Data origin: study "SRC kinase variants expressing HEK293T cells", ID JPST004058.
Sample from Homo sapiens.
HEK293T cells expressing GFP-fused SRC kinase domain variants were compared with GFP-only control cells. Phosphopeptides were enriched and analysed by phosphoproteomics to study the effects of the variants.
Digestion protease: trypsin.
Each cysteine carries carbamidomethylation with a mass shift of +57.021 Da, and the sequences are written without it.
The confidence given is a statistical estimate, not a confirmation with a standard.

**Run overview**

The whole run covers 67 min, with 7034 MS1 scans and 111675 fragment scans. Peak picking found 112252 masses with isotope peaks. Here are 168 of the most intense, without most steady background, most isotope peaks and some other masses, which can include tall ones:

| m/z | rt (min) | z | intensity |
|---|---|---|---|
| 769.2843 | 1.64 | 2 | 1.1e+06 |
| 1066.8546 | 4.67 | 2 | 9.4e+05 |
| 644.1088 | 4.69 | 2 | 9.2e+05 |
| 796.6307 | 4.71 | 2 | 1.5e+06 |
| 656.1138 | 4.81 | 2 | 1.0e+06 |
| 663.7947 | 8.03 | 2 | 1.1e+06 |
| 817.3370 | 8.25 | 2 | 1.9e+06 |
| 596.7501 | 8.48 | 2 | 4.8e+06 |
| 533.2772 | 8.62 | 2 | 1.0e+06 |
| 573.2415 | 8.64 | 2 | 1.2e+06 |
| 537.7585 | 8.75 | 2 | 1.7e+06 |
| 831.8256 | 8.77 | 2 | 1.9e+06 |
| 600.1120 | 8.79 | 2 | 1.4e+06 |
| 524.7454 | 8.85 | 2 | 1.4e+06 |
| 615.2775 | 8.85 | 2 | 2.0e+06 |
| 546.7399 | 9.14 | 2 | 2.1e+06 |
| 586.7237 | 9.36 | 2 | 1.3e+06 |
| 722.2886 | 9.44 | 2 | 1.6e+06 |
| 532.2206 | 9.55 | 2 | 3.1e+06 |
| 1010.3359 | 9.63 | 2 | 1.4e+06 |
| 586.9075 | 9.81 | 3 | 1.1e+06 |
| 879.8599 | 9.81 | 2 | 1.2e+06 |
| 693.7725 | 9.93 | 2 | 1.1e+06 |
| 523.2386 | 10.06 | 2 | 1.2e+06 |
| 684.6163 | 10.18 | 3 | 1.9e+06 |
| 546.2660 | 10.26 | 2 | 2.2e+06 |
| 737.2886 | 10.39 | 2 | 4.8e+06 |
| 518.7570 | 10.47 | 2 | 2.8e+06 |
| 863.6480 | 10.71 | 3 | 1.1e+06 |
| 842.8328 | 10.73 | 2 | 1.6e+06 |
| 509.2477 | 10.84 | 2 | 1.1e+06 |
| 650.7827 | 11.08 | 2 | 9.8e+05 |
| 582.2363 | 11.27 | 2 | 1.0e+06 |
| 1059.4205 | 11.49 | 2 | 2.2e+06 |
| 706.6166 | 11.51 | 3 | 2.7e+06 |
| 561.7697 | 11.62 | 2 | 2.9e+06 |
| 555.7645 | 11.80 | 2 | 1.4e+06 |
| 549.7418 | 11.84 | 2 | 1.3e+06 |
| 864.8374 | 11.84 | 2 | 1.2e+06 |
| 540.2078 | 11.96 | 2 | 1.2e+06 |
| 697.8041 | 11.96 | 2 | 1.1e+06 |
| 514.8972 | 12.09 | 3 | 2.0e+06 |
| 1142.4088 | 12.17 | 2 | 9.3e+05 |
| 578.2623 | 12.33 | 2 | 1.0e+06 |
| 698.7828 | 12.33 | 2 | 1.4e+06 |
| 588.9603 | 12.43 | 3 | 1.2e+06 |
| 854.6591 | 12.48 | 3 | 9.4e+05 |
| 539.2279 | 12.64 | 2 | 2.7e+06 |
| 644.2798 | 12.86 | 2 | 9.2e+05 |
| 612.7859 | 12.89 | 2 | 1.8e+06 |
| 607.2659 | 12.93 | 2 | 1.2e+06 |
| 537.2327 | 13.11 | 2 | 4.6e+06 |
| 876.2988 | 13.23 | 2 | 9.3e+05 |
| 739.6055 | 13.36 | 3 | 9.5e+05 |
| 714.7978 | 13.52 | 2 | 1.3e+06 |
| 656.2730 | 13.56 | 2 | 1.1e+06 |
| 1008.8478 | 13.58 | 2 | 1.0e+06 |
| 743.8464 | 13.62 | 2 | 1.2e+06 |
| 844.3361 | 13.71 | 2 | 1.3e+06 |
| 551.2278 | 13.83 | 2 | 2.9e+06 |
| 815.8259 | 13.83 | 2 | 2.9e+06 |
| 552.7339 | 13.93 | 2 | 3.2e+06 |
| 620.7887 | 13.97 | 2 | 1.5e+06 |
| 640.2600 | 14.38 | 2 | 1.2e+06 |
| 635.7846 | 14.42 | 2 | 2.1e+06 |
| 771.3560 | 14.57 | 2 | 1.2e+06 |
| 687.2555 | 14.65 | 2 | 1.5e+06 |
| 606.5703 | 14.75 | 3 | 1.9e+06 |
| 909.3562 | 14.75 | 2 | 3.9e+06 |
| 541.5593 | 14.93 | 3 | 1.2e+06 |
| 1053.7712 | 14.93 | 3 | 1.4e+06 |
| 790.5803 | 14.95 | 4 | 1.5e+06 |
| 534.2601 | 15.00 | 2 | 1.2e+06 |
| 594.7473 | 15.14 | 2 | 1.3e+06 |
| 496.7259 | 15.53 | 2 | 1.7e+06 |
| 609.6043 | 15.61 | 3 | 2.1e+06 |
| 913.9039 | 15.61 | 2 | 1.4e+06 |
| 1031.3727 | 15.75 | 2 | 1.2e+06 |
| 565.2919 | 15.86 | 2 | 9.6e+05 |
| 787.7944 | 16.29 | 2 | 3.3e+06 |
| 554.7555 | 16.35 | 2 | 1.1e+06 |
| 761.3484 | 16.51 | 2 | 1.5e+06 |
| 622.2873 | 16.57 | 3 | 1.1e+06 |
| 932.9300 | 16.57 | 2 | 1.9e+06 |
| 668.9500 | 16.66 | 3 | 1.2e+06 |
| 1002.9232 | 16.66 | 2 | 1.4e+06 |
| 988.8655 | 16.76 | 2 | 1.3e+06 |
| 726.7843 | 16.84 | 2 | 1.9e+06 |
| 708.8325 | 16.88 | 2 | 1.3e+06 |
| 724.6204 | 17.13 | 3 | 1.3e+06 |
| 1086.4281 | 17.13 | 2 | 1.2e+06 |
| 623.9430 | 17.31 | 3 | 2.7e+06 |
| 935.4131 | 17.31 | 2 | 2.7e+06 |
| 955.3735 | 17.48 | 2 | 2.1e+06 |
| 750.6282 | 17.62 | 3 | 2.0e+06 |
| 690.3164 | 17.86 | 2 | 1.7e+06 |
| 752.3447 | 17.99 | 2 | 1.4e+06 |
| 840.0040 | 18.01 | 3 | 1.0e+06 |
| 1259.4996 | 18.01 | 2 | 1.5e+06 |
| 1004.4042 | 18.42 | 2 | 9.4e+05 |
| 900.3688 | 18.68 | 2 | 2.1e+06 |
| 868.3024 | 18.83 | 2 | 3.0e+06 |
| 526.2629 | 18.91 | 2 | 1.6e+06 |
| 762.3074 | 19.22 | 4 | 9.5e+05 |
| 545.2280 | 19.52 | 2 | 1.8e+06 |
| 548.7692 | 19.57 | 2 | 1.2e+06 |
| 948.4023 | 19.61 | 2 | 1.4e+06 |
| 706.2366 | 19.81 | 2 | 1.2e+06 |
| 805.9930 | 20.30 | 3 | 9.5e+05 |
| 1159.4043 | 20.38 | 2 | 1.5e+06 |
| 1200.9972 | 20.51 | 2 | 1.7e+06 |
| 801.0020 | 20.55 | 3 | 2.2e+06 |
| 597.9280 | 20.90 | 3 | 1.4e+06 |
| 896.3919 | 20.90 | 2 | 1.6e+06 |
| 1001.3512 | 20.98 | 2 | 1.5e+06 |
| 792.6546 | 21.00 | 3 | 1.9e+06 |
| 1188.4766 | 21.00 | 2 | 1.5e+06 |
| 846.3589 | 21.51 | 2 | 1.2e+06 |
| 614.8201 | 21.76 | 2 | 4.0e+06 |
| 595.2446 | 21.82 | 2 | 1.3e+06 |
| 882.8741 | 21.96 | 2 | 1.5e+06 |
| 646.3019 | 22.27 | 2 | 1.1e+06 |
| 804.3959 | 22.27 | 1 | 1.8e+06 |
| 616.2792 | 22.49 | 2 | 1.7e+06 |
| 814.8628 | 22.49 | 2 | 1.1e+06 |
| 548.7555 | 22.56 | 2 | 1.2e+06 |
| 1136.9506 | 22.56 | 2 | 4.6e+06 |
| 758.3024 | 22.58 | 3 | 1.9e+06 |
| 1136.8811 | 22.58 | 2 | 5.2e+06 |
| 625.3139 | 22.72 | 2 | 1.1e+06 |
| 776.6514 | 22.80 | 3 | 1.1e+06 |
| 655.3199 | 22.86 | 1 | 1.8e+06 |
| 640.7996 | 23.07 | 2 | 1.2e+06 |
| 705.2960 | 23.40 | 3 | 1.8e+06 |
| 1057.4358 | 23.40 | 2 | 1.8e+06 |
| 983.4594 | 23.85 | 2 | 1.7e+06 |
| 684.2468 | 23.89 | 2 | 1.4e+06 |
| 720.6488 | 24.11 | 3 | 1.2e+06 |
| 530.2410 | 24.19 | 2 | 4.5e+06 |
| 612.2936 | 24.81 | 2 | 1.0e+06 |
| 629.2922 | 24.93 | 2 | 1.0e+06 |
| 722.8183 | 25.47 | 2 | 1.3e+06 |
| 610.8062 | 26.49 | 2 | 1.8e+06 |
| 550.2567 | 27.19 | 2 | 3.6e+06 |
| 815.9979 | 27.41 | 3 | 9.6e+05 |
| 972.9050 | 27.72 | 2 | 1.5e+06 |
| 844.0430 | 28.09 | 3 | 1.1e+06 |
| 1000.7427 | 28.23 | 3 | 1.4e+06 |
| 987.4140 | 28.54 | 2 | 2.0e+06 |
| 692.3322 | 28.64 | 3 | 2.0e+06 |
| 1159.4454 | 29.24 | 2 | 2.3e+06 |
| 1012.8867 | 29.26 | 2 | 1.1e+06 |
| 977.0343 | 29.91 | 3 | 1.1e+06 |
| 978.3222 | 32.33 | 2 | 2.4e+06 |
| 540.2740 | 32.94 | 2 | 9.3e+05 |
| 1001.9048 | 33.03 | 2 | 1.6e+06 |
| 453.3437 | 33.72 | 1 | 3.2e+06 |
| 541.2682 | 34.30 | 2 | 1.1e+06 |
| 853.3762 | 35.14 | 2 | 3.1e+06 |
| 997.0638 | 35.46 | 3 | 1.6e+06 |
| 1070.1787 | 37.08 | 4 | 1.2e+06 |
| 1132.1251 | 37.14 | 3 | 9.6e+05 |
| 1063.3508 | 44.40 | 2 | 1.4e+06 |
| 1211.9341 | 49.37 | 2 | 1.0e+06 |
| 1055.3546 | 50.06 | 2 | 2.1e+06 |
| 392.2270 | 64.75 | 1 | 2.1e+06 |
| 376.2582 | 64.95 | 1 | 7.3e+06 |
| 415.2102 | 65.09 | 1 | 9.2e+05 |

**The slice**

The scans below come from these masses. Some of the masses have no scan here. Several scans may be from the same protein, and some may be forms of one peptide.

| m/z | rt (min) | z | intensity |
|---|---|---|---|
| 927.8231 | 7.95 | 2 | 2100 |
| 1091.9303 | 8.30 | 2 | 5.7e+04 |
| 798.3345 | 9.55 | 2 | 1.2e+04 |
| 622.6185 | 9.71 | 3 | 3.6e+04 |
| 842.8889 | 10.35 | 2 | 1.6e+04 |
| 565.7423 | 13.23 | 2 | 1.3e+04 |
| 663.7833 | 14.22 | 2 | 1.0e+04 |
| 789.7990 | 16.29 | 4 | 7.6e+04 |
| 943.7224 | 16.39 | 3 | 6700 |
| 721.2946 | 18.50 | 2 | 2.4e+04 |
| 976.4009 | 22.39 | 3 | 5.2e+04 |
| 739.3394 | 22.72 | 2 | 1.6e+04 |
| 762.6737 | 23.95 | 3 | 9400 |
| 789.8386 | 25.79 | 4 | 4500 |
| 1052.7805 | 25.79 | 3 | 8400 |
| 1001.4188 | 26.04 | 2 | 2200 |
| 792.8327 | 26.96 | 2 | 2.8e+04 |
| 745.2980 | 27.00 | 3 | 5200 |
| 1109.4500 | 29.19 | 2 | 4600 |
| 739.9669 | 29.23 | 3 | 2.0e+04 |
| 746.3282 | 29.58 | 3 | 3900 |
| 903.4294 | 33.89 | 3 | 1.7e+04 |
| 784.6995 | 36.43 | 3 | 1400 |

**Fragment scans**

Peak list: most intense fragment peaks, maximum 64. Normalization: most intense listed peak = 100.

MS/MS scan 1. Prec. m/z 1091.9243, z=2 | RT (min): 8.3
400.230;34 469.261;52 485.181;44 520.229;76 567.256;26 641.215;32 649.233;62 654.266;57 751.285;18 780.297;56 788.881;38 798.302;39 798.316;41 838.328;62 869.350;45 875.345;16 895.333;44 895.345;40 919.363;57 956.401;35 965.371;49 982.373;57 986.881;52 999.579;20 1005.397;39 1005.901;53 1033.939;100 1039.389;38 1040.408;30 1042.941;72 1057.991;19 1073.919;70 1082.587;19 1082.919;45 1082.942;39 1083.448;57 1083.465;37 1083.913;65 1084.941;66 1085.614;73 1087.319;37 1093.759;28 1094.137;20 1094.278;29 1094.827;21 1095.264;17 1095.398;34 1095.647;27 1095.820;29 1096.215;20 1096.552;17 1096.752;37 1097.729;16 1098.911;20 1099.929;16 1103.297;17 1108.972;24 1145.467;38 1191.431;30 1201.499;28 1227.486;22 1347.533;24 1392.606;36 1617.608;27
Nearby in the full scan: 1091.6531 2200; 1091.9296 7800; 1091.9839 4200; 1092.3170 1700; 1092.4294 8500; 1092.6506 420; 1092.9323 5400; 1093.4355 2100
Top hit: SSGNSSSSGSGSGSTSAGSSS[Phospho]PGAR (0.65); else SSGNSSSSGSGSGSTSAGSS[Phospho]SPGAR (0.15); else SSGNSSSSGSGSGSTSAGS[Phospho]SSPGAR (0.10)
The site of the modification is ambiguous.
Identified fragments (top candidate):
* 400.230 = y4+
* 654.266 = y6+
* 751.285 = b9+
* 780.297 = y8-H2O+
* 798.316 = y8+
* 838.328 = b10+
* 869.350 = y9+
* 895.333 = b11+
* 919.363 = y21++
* 956.401 = y10+
* 982.373 = b12+
* 1039.389 = b13+
* 1040.408 = y11-NH3+
* 1042.941 = p-H3PO4++
* 1082.919 = p-H2O++
* 1201.499 = y13+
* 1227.486 = b15+

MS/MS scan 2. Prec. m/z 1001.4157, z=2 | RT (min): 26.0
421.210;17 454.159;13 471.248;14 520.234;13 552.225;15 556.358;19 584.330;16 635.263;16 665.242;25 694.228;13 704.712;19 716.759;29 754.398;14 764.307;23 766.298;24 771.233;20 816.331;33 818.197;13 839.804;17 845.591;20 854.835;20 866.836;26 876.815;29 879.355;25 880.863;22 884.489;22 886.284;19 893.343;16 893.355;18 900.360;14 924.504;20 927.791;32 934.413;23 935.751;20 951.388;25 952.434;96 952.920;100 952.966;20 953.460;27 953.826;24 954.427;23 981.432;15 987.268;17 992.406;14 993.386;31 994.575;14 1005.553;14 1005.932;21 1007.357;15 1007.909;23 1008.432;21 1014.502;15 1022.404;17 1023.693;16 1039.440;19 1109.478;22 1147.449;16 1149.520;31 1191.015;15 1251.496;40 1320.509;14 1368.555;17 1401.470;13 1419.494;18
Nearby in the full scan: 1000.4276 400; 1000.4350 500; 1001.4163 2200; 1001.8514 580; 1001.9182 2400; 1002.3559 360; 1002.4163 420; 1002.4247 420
Top hit: LEEVLS[Phospho]TEGAEEN[Deamidated]GNSDK (0.55); else something unlisted (0.45)
Identified fragments:
* 471.248 = b4+
* 520.234 = y5+
* 584.330 = b5+
* 635.263 = y6+
* 754.398 = b7-H3PO4+
* 764.307 = y7+
* 766.298 = y14++
* 893.343 = y8+
* 952.434 = p-H3PO4++
* 981.432 = b8+
* 992.406 = p-H2O++
* 1109.478 = b10+
* 1251.496 = y12+
* 1320.509 = y13-H3PO4+
* 1401.470 = y13-NH3+

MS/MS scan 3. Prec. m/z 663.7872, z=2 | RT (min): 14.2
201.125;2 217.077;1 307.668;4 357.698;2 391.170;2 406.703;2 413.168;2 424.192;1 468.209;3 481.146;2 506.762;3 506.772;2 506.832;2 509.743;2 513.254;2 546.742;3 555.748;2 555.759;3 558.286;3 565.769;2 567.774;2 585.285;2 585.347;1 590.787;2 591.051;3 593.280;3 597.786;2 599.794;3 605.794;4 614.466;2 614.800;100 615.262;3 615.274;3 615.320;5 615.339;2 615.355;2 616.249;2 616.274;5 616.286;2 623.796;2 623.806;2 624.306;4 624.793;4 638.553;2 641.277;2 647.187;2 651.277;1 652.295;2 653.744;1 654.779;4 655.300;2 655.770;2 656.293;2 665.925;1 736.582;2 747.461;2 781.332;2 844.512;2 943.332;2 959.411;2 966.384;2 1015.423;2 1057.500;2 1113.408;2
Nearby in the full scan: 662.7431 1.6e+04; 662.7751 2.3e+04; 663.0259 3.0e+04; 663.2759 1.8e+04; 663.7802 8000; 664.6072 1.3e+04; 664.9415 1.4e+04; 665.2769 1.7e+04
Top hit: SESLES[Phospho]PRGER (0.99)
Identified fragments:
* 307.668 = y5++
* 391.170 = y6++
* 406.703 = y7-H3PO4++
* 506.762 = y9-H3PO4++
* 546.742 = y9-H2O++
* 555.748 = y9++
* 614.800 = p-H3PO4++
* 615.262 = b6-H3PO4+
* 654.779 = p-H2O++
* 781.332 = y6+
* 966.384 = b8+

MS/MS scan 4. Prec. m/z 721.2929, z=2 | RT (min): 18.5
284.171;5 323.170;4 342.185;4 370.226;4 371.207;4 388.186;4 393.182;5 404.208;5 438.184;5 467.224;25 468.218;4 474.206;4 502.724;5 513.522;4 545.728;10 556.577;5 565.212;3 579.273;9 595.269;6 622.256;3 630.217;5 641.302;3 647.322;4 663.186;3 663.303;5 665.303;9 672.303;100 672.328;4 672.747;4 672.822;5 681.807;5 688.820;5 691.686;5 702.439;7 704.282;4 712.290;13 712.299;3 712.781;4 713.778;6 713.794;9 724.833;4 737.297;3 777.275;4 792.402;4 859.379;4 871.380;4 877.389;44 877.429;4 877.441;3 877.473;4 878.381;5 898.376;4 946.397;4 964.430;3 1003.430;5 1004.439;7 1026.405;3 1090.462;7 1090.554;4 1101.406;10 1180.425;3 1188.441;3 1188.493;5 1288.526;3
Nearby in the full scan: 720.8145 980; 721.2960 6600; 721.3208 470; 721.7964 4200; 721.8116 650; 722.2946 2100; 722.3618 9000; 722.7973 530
Top hit: GPVSGS[Phospho]PDSMNASR (0.95)
Identified fragments:
* 323.170 = b4-H2O+
* 467.224 = b6-H3PO4+
* 545.728 = y11-H3PO4++
* 565.212 = b6+
* 595.269 = y12-H3PO4++
* 665.303 = y6+
* 672.303 = p-H3PO4++
* 712.290 = p-H2O++
* 712.781 = p-NH3++
* 777.275 = b8+
* 859.379 = y8-H2O+
* 877.389 = y8+
* 946.397 = y9-H3PO4+
* 1003.430 = y10-H3PO4+
* 1090.462 = y11-H3PO4+
* 1101.406 = y10+
* 1180.425 = b12+
* 1188.441 = y11+

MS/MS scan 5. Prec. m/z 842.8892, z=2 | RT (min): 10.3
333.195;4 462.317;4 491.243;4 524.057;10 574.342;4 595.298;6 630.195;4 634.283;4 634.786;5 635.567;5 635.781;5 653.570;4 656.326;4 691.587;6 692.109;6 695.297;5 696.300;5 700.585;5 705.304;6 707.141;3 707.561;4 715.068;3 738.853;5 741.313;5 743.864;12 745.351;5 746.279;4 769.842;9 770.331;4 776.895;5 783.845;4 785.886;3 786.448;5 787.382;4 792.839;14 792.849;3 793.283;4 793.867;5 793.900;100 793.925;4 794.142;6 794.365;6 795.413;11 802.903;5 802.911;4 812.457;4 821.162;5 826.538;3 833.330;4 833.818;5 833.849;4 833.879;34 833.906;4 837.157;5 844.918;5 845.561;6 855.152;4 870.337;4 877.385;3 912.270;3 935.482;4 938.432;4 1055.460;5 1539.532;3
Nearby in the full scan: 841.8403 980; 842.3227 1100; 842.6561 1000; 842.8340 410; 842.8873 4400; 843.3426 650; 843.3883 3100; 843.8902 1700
Top hit: RRSQS[Phospho]IEQESQEK (0.45); else RRS[Phospho]QSIEQESQEK (0.40)
The site of the modification is ambiguous.
Identified fragments (top candidate):
* 491.243 = y4+
* 656.326 = b11-H3PO4++
* 695.297 = b5+
* 696.300 = b11-H2O++
* 705.304 = b11++
* 769.842 = b12++
* 793.900 = p-H3PO4++
* 833.879 = p-H2O++
* 877.385 = y7+

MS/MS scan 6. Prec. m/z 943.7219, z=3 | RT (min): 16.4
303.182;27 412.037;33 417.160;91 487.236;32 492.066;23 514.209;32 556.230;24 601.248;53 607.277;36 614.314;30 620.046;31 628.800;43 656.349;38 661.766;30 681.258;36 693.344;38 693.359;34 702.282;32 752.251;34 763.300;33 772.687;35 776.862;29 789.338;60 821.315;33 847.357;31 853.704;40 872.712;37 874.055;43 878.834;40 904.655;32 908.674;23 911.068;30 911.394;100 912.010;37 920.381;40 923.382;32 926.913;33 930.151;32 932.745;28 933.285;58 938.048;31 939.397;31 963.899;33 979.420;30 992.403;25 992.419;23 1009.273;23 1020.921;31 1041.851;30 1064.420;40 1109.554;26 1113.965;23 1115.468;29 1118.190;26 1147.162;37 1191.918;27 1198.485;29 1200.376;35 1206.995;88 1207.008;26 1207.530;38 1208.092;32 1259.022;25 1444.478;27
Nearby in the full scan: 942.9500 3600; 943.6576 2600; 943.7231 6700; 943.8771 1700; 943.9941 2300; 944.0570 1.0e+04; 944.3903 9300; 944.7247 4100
Top hit: VDDSPSTSGGSS[Phospho]DGDQRESVQQEPER (0.60); else VDDSPSTSGGSSDGDQRES[Phospho]VQQEPER (0.20); else VDDSPSTSGGS[Phospho]SDGDQRESVQQEPER (0.10)
The site of the modification is ambiguous.
Identified fragments (top candidate):
* 417.160 = b4+
* 514.209 = b5+
* 601.248 = b6+
* 693.344 = y11++
* 702.282 = b7+
* 789.338 = b8+
* 911.068 = p-H3PO4+++
* 920.381 = y15++
* 938.048 = p-NH3+++
* 963.899 = y16++
* 992.403 = y17++
* 1020.921 = y18++
* 1064.420 = y19++
* 1198.485 = y22-NH3++
* 1206.995 = y22++
* 1259.022 = y24-H3PO4++
* 1444.478 = b15+

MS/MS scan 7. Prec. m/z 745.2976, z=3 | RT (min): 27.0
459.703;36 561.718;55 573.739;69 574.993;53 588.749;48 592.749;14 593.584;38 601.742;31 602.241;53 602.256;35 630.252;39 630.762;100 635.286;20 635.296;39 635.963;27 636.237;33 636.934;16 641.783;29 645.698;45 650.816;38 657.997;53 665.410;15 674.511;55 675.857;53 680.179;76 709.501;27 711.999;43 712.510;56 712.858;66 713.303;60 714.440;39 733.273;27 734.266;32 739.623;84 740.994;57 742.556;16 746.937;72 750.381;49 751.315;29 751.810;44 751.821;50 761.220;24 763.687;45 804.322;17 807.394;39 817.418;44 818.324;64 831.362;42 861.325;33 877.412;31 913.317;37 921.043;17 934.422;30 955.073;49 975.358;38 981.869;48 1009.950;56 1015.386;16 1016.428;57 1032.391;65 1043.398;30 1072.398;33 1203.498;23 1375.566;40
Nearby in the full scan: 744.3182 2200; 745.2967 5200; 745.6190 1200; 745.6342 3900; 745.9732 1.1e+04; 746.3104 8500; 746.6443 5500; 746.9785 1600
Top hit: HSM[Oxidation]GPGGYGDNLGGGQMY[Phospho]SPR (0.60); else HSM[Oxidation]GPGGYGDNLGGGQMYS[Phospho]PR (0.30)
The site of the modification is ambiguous.
Identified fragments (top candidate):
* 592.749 = b12-H2O++
* 601.742 = b12++
* 602.241 = y4+
* 630.252 = b13++
* 733.273 = y5+
* 739.623 = p-NH3+++
* 751.315 = b16++
* 751.810 = b16++ iso1
* 751.821 = b16++ iso1
* 861.325 = y6+
* 975.358 = b10+
* 981.869 = b19++
* 1015.386 = y9-NH3+
* 1032.391 = y9+
* 1072.398 = b11-NH3+

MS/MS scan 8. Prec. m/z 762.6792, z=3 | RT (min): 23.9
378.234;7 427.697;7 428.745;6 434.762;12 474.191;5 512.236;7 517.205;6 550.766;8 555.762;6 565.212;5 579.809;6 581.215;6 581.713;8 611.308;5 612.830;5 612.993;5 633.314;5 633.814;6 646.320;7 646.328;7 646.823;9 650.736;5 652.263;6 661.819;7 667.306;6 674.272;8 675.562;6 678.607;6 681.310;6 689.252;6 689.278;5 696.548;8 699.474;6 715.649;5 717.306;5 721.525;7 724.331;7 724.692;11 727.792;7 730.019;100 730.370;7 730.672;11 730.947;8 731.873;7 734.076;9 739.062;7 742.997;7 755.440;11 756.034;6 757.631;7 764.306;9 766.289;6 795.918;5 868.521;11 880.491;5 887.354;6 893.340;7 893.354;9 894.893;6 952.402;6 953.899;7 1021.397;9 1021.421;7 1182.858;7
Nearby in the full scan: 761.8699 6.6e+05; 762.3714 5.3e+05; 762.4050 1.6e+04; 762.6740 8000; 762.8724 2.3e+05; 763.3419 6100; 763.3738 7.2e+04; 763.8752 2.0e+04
Top hit: RKLEEVLS[Phospho]TEGAEEN[Deamidated]GNSDK (0.45); else RKLEEVLS[Phospho]TEGAEENGN[Deamidated]SDK (0.05); else something unlisted (0.50)
Identified fragments (top candidate):
* 434.762 = b7++
* 474.191 = y9-NH3++
* 612.830 = b11-H3PO4++
* 633.314 = b10++
* 633.814 = b10++ iso1
* 661.819 = b11++
* 717.306 = y14-H3PO4++
* 730.019 = p-H3PO4+++
* 755.440 = b6+
* 764.306 = y7+
* 766.289 = y14++
* 868.521 = b7+
* 893.354 = y8+
* 1021.397 = y10+

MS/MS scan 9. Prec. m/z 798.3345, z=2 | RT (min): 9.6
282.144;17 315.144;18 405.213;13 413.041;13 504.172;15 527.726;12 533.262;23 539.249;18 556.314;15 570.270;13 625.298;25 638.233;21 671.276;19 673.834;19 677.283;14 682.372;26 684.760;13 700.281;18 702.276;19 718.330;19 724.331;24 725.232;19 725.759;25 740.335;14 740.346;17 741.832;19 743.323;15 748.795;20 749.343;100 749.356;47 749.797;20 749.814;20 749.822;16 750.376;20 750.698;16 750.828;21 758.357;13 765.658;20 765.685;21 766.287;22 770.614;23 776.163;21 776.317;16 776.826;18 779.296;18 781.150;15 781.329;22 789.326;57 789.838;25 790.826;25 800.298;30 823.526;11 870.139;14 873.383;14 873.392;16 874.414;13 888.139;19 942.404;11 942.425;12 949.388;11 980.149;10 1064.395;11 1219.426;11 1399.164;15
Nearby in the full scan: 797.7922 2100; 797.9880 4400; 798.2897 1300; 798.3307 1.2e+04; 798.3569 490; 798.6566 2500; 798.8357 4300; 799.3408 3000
Top hit: PTTQQS[Phospho]PQDEQEK (0.90)
Identified fragments:
* 282.144 = b3-H2O+
* 533.262 = y4+
* 539.249 = b5-NH3+
* 625.298 = b6-H3PO4+
* 749.343 = p-H3PO4++
* 749.814 = y12++
* 789.326 = p-H2O++
* 873.392 = y7+
* 942.425 = y8-H3PO4+

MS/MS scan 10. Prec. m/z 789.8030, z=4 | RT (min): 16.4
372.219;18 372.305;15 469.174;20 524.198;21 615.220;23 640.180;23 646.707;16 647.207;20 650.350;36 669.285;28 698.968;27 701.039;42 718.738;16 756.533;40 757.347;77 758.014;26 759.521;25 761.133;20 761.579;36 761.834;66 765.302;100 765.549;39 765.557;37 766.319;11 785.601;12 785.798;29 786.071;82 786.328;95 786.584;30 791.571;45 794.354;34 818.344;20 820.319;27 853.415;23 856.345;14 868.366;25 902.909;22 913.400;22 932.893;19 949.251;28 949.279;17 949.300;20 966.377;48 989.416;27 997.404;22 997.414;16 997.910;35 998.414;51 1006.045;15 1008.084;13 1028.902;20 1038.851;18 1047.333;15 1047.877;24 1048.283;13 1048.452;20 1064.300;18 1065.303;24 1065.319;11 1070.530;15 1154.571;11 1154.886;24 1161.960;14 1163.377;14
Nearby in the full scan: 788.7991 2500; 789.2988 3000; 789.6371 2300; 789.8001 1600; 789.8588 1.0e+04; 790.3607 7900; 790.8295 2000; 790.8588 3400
Top hit: HNQGDS[Phospho]DDDVEETHPM[Oxidation]DGNDSDYDPKK (0.90)
Identified fragments:
* 646.707 = b11++
* 647.207 = b11++ iso1
* 650.350 = y5+
* 765.302 = p-H3PO4++++
* 765.549 = p-H3PO4++++ iso1
* 765.557 = p-H3PO4++++ iso1
* 868.366 = y15++
* 932.893 = y16++
* 949.279 = b8+
* 997.404 = y17++
* 997.910 = y17++ iso1
* 998.414 = y17++ iso2
* 1064.300 = b9+
* 1065.303 = b9+ iso1
* 1161.960 = y20++
* 1163.377 = b10+

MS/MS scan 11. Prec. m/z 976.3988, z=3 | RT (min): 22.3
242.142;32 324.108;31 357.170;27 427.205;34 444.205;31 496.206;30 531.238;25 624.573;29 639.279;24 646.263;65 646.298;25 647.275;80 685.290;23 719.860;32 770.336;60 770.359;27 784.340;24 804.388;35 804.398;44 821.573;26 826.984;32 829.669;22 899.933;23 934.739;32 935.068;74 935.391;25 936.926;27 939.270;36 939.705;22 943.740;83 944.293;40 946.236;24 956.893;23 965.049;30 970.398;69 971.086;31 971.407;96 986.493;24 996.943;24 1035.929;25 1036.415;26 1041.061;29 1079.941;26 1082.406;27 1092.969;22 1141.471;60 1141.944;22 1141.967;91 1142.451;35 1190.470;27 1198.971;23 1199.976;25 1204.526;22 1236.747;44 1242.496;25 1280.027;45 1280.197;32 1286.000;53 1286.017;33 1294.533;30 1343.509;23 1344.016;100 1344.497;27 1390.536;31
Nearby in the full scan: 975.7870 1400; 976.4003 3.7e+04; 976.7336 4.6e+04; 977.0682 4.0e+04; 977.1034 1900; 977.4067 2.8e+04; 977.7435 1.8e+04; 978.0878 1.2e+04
Top hit: LQDSSDPDTGSEEEGSSRLS[Phospho]PPHS[Phospho]PR (0.55); else LQDSSDPDTGSEEEGSS[Phospho]RLSPPHS[Phospho]PR (0.10); else LQDSSDPDTGSEEEGS[Phospho]SRLSPPHS[Phospho]PR (0.05); else LQDSSDPDTGS[Phospho]EEEGSSRLSPPHS[Phospho]PR (0.05); else something unlisted (0.25)
The site of the modification is ambiguous.
Identified fragments (top candidate):
* 357.170 = b3+
* 444.205 = b4+
* 531.238 = b5+
* 646.263 = b6+
* 647.275 = y10++
* 770.336 = y6+
* 943.740 = p-H3PO4+++
* 970.398 = p-H2O+++
* 1141.471 = y20++
* 1141.967 = y20++ iso1
* 1190.470 = y21-NH3++
* 1198.971 = y21++
* 1242.496 = y22++
* 1286.000 = y23++
* 1294.533 = y24-H3PO4++
* 1343.509 = y24++
* 1344.497 = b13-NH3+

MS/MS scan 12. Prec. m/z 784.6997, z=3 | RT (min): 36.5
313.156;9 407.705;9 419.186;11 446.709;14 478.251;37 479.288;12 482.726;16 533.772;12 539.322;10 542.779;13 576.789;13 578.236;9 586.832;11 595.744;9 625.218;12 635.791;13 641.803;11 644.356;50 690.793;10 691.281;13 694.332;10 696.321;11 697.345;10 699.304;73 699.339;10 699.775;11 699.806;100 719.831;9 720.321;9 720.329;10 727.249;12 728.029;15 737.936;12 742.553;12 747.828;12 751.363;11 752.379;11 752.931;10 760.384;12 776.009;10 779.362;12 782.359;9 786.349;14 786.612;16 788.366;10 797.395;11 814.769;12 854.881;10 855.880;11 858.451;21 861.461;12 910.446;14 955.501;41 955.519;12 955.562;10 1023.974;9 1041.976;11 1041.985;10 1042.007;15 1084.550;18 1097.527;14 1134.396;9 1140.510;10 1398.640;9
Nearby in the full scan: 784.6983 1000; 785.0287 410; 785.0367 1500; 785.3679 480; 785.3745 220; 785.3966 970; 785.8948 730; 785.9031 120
Top hit: TGLS[Phospho]IRSSQEEEPVDPQLMR (0.30); else TGLSIRSS[Phospho]QEEEPVDPQLMR (0.20); else TGLSIRS[Phospho]SQEEEPVDPQLMR (0.20); else T[Phospho]GLSIRSSQEEEPVDPQLMR (0.15)
The site of the modification is ambiguous.
Identified fragments (top candidate):
* 478.251 = y8++
* 533.772 = y9-H2O++
* 542.779 = y9++
* 644.356 = y5+
* 690.793 = b12-NH3++
* 699.304 = b12++
* 699.806 = b12++ iso1
* 747.828 = b13++
* 779.362 = y13++
* 788.366 = b14-H2O++
* 854.881 = b15++
* 858.451 = y7+
* 955.501 = y8+
* 1023.974 = b18++
* 1084.550 = y9+
* 1097.527 = y18++

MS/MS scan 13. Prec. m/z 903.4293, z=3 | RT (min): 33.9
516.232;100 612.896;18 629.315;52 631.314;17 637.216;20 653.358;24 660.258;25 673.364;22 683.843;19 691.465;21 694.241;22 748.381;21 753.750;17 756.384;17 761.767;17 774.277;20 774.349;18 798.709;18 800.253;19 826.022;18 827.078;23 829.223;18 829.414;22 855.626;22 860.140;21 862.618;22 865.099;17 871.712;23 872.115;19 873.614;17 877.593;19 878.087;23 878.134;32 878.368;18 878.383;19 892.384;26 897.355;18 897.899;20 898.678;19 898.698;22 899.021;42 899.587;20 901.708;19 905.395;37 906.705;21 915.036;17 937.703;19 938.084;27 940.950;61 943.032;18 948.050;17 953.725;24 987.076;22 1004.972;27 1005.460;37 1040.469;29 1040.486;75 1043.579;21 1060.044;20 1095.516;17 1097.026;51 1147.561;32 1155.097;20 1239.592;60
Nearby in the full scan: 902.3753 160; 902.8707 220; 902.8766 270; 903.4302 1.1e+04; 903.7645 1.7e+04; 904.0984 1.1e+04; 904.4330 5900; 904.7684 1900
Top hit: TEADVLAENQVLDSSAPKS[Phospho]PSQDVK (0.50); else TEADVLAENQVLDSS[Phospho]APKSPSQDVK (0.20); else TEADVLAENQVLDS[Phospho]SAPKSPSQDVK (0.15); else something unlisted (0.15)
The site of the modification is ambiguous.
Identified fragments (top candidate):
* 516.232 = b5+
* 629.315 = b6+
* 673.364 = y6+
* 1004.972 = y18++
* 1040.486 = y19++
* 1097.026 = y20++
* 1155.097 = y22-H3PO4++
* 1239.592 = y23++

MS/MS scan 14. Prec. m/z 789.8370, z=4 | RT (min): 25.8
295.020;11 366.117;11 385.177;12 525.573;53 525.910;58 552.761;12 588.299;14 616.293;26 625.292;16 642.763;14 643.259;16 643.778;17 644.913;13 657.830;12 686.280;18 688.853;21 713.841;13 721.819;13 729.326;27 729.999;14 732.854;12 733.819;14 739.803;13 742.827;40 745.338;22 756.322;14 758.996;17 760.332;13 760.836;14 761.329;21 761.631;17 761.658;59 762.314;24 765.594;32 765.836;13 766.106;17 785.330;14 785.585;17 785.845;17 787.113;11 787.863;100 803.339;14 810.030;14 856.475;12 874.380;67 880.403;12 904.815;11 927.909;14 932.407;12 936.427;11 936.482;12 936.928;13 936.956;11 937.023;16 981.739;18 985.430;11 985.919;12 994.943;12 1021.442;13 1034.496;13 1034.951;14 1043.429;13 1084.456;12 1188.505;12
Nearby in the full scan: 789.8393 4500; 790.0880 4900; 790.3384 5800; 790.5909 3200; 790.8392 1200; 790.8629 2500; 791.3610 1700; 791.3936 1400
Top hit: SKEGDVEEPTDDS[Phospho]LPTTGDAGGREPMEEK (0.85); else something unlisted (0.15)
Identified fragments:
* 385.177 = b4-NH3+
* 525.573 = y15+++
* 525.910 = y15+++ iso1
* 588.299 = a6+
* 616.293 = b6+
* 642.763 = b12-H2O++
* 643.259 = b12-NH3++
* 686.280 = b13-H3PO4++
* 742.827 = b14-H3PO4++
* 745.338 = b7+
* 761.658 = y21+++
* 785.330 = p-H2O++++
* 785.585 = p-NH3++++
* 787.863 = y15++
* 874.380 = b8+
* 927.909 = y17++
* 936.427 = y18-H3PO4++
* 936.928 = y18-H3PO4++ iso1
* 985.430 = y18++
* 1084.456 = y20-H2O++

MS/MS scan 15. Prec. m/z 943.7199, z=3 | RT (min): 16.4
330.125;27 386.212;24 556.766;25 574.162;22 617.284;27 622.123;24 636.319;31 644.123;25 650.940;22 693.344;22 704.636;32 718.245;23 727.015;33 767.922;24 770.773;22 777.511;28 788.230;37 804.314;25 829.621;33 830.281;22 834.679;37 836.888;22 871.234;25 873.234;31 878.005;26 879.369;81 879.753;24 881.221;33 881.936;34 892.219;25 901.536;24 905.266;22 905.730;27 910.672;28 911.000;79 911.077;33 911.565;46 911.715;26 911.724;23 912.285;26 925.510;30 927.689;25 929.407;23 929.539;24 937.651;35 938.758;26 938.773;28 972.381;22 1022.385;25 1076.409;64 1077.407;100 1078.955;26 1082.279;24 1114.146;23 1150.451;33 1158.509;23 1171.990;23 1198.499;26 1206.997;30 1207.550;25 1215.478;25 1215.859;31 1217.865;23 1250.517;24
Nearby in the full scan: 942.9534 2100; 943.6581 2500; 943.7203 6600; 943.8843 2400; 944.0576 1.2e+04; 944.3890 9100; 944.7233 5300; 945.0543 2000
Top hit: VDDSPSTSGGSS[Phospho]DGDQRESVQQEPER (0.15); else VDDSPSTS[Phospho]GGSSDGDQRESVQQEPER (0.15); else VDDSPSTSGGS[Phospho]SDGDQRESVQQEPER (0.10); else VDDSPS[Phospho]TSGGSSDGDQRESVQQEPER (0.10); else something unlisted (0.50)
The site of the modification is ambiguous.
Identified fragments (top candidate):
* 330.125 = b3+
* 693.344 = y11++
* 836.888 = y14++
* 972.381 = b11-H2O+
* 1022.385 = b20++
* 1077.407 = b21-H2O++
* 1150.451 = b22++
* 1198.499 = y22-NH3++
* 1206.997 = y22++
* 1250.517 = y23++

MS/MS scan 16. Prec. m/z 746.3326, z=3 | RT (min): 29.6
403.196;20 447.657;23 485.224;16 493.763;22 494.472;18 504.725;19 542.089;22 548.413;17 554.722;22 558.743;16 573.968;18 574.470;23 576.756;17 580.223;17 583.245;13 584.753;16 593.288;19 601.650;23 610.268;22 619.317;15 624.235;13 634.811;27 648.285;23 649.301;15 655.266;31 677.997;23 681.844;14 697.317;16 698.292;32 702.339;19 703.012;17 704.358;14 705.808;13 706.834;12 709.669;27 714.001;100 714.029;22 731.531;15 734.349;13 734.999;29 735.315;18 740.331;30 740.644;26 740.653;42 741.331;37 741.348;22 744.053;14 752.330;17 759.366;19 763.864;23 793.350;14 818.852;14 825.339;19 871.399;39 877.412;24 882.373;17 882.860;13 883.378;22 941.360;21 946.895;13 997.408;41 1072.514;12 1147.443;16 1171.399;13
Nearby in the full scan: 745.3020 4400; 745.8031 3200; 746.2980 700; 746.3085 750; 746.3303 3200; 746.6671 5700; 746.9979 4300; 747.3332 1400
Top hit: CRS[Phospho]VELDLNQAHMEETPK (0.99)
Identified fragments:
* 485.224 = b4-H3PO4+
* 634.811 = b11-H3PO4++
* 648.285 = b10++
* 706.834 = y12++
* 734.349 = y6+
* 740.331 = p-H2O+++
* 740.653 = p-NH3+++
* 752.330 = b12++
* 825.339 = b6+
* 871.399 = y7+
* 882.373 = b14++
* 946.895 = b15++
* 997.408 = b16++

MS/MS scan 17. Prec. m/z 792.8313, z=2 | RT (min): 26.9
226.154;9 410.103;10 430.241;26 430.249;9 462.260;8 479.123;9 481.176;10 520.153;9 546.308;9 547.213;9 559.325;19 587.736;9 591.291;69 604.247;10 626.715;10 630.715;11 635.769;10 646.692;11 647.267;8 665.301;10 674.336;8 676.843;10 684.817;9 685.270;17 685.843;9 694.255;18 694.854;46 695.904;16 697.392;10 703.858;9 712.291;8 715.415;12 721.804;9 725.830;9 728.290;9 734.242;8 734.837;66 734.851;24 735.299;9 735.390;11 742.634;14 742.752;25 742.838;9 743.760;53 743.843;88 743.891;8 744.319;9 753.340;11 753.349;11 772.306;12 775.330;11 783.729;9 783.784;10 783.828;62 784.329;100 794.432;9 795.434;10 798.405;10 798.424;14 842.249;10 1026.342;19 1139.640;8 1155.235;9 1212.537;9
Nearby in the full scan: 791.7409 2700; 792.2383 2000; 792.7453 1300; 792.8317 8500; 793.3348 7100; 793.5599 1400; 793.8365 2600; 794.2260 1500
Top hit: KPFSVSS[Phospho]T[Phospho]PTMSR (0.50); else KPFSVS[Phospho]ST[Phospho]PTMSR (0.35)
The site of the modification is ambiguous.
Identified fragments (top candidate):
* 226.154 = b2+
* 559.325 = b5+
* 587.736 = b10-H2O++
* 591.291 = y5+
* 674.336 = y6-H3PO4+
* 743.843 = p-H3PO4++
* 772.306 = y6+
* 783.828 = p-H2O++
* 784.329 = p-H2O++ iso1
* 1026.342 = y8+

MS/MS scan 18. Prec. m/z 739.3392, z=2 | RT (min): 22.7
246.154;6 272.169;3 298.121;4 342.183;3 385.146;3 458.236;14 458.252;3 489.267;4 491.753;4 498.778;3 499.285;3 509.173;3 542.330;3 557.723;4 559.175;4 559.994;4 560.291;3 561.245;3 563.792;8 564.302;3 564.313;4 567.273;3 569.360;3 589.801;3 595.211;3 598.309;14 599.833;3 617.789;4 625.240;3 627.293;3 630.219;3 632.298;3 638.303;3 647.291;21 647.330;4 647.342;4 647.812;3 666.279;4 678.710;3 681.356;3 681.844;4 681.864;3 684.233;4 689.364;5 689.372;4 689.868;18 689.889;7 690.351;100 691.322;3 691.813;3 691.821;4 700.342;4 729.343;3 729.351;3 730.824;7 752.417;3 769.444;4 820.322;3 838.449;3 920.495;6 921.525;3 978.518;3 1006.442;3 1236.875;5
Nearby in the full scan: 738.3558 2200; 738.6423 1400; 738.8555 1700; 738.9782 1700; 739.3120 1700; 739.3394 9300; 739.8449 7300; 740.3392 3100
Top hit: SPS[Phospho]MPENLNRPR (0.85); else something unlisted (0.15)
Identified fragments:
* 272.169 = y2+
* 489.267 = y8-H2O++
* 563.792 = y9++
* 598.309 = y10-H3PO4++
* 647.291 = y10++
* 690.351 = p-H3PO4++
* 730.824 = p-NH3++
* 752.417 = y6-NH3+
* 769.444 = y6+
* 978.518 = y8-NH3+

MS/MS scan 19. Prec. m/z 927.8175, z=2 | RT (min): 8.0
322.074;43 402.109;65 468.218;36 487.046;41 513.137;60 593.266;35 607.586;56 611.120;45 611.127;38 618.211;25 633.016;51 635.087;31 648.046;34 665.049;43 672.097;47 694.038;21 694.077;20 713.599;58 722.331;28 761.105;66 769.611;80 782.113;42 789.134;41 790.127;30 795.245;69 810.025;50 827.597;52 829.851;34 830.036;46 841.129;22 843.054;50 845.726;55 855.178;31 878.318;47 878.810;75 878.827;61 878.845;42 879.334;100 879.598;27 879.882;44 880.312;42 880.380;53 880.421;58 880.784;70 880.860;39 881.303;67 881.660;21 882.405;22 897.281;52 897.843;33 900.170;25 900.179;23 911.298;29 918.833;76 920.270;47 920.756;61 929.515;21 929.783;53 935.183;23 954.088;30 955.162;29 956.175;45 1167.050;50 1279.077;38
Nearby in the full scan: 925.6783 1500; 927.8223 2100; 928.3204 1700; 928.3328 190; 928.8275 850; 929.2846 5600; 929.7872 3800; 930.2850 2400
Top hit: no peptide assigned

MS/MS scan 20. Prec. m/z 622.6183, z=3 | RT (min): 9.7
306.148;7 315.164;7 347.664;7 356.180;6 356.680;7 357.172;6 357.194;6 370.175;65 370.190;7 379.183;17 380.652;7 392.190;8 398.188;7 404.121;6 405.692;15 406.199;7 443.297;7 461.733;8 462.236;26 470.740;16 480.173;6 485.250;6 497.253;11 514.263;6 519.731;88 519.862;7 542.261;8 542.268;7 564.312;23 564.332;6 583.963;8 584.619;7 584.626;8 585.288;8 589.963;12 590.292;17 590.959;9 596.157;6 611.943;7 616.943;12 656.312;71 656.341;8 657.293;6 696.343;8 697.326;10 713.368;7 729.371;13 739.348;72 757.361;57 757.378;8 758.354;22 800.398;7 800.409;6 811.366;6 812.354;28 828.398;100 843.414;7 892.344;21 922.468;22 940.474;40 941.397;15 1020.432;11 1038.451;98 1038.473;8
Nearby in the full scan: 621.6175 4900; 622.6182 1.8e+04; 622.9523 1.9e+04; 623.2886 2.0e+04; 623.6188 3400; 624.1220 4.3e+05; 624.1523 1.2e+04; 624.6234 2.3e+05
Top hit: RVNN[Deamidated]GNTAPEDSS[Phospho]PAKK (0.55); else RVN[Deamidated]NGNTAPEDSS[Phospho]PAKK (0.10); else something unlisted (0.35)
Identified fragments (top candidate):
* 370.175 = b7-H2O++
* 379.183 = b7++
* 405.692 = b8-H2O++
* 443.297 = y4+
* 470.740 = y9-H3PO4++
* 485.250 = b4+
* 519.731 = y9++
* 542.268 = b5+
* 589.963 = p-H3PO4+++
* 590.292 = p-H3PO4+++ iso1
* 596.157 = internal-PEDSS[Phospho]
* 616.943 = p-NH3+++
* 656.312 = b6+
* 697.326 = y6+
* 739.348 = b7-H2O+
* 757.361 = b7+
* 800.398 = a8+
* 811.366 = b8-NH3+
* 812.354 = y7+
* 828.398 = b8+
* 843.414 = y8-H3PO4+
* 940.474 = y9-H3PO4+
* 941.397 = y8+
* 1020.432 = y9-H2O+
* 1038.451 = y9+

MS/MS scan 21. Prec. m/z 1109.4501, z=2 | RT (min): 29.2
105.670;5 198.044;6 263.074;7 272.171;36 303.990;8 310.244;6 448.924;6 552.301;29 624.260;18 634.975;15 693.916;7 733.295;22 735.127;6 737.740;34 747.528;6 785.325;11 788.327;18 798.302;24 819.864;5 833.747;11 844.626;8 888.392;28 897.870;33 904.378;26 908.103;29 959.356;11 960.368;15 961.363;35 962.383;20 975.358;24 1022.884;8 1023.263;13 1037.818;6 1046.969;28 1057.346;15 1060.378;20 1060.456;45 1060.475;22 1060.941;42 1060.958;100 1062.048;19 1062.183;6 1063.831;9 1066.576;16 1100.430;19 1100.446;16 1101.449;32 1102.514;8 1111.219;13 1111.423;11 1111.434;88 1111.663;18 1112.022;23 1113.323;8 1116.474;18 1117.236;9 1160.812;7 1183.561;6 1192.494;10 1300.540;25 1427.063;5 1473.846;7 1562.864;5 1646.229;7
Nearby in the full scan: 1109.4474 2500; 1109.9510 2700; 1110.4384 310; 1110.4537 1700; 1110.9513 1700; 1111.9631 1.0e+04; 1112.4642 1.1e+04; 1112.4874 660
Top hit: HSMGPGGYGDNLGGGQMYS[Phospho]PR (0.85); else something unlisted (0.15)
Identified fragments:
* 272.171 = y2+
* 624.260 = b7+
* 959.356 = b10+
* 975.358 = y8+
* 1060.456 = p-H3PO4++
* 1060.958 = p-H3PO4++ iso1
* 1100.446 = p-H2O++
* 1300.540 = b14+

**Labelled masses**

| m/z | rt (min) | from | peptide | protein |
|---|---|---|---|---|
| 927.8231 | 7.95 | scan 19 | no label | - |
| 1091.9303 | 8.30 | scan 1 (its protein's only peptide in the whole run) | SSGNSSSSGSGSGSTSAGSSS[Phospho]PGAR (site uncertain) | ASPH (rests on one peptide) |
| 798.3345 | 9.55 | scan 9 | PTTQQS[Phospho]PQDEQEK | VPS35 |
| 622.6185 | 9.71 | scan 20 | RVNN[Deamidated]GNTAPEDSS[Phospho]PAKK (uncertain) | PARP2, if the peptide is right |
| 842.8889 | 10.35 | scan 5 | RRSQS[Phospho]IEQESQEK (site uncertain) | PRPF38B |
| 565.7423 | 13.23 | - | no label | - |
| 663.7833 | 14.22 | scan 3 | SESLES[Phospho]PRGER | ARHGEF2 |
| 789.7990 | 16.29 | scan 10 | HNQGDS[Phospho]DDDVEETHPM[Oxidation]DGNDSDYDPKK | RCOR3 |
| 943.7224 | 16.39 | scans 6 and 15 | VDDSPSTSGGSS[Phospho]DGDQRESVQQEPER (site uncertain) | UBE2E2 |
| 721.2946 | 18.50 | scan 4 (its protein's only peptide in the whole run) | GPVSGS[Phospho]PDSMNASR | IKBKB (rests on one peptide) |
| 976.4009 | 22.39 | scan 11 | LQDSSDPDTGSEEEGSSRLS[Phospho]PPHS[Phospho]PR (uncertain) | ARHGEF2, if the peptide is right |
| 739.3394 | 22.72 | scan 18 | SPS[Phospho]MPENLNRPR | CDC25C |
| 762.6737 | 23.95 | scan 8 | RKLEEVLS[Phospho]TEGAEEN[Deamidated]GNSDK (only a guess) | PPM1G, if the peptide is right |
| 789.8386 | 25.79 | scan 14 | SKEGDVEEPTDDS[Phospho]LPTTGDAGGREPMEEK | GTF3C4 |
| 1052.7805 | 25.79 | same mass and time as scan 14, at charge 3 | SKEGDVEEPTDDS[Phospho]LPTTGDAGGREPMEEK | GTF3C4 |
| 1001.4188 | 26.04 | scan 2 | LEEVLS[Phospho]TEGAEEN[Deamidated]GNSDK (uncertain) | PPM1G, if the peptide is right |
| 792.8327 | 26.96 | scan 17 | KPFSVSS[Phospho]T[Phospho]PTMSR (site uncertain) | TMF1 |
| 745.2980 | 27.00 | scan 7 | HSM[Oxidation]GPGGYGDNLGGGQMY[Phospho]SPR (site uncertain) | PBX2 |
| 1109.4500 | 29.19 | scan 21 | HSMGPGGYGDNLGGGQMYS[Phospho]PR | PBX2 |
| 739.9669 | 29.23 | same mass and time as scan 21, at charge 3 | HSMGPGGYGDNLGGGQMYS[Phospho]PR | PBX2 |
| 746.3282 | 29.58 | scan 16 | CRS[Phospho]VELDLNQAHMEETPK | MELK |
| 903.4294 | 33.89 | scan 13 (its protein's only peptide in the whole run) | TEADVLAENQVLDSSAPKS[Phospho]PSQDVK (site uncertain) | NUFIP1 (rests on one peptide) |
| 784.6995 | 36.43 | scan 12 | TGLS[Phospho]IRSSQEEEPVDPQLMR (site uncertain) | PBX2 |

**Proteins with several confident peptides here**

- Scans 7, 12 and 21: 2 peptides of Pre-B-cell leukemia transcription factor 2 (PBX2, P40425). These scans cover residues 98-117 and 377-397 of its 430 residues.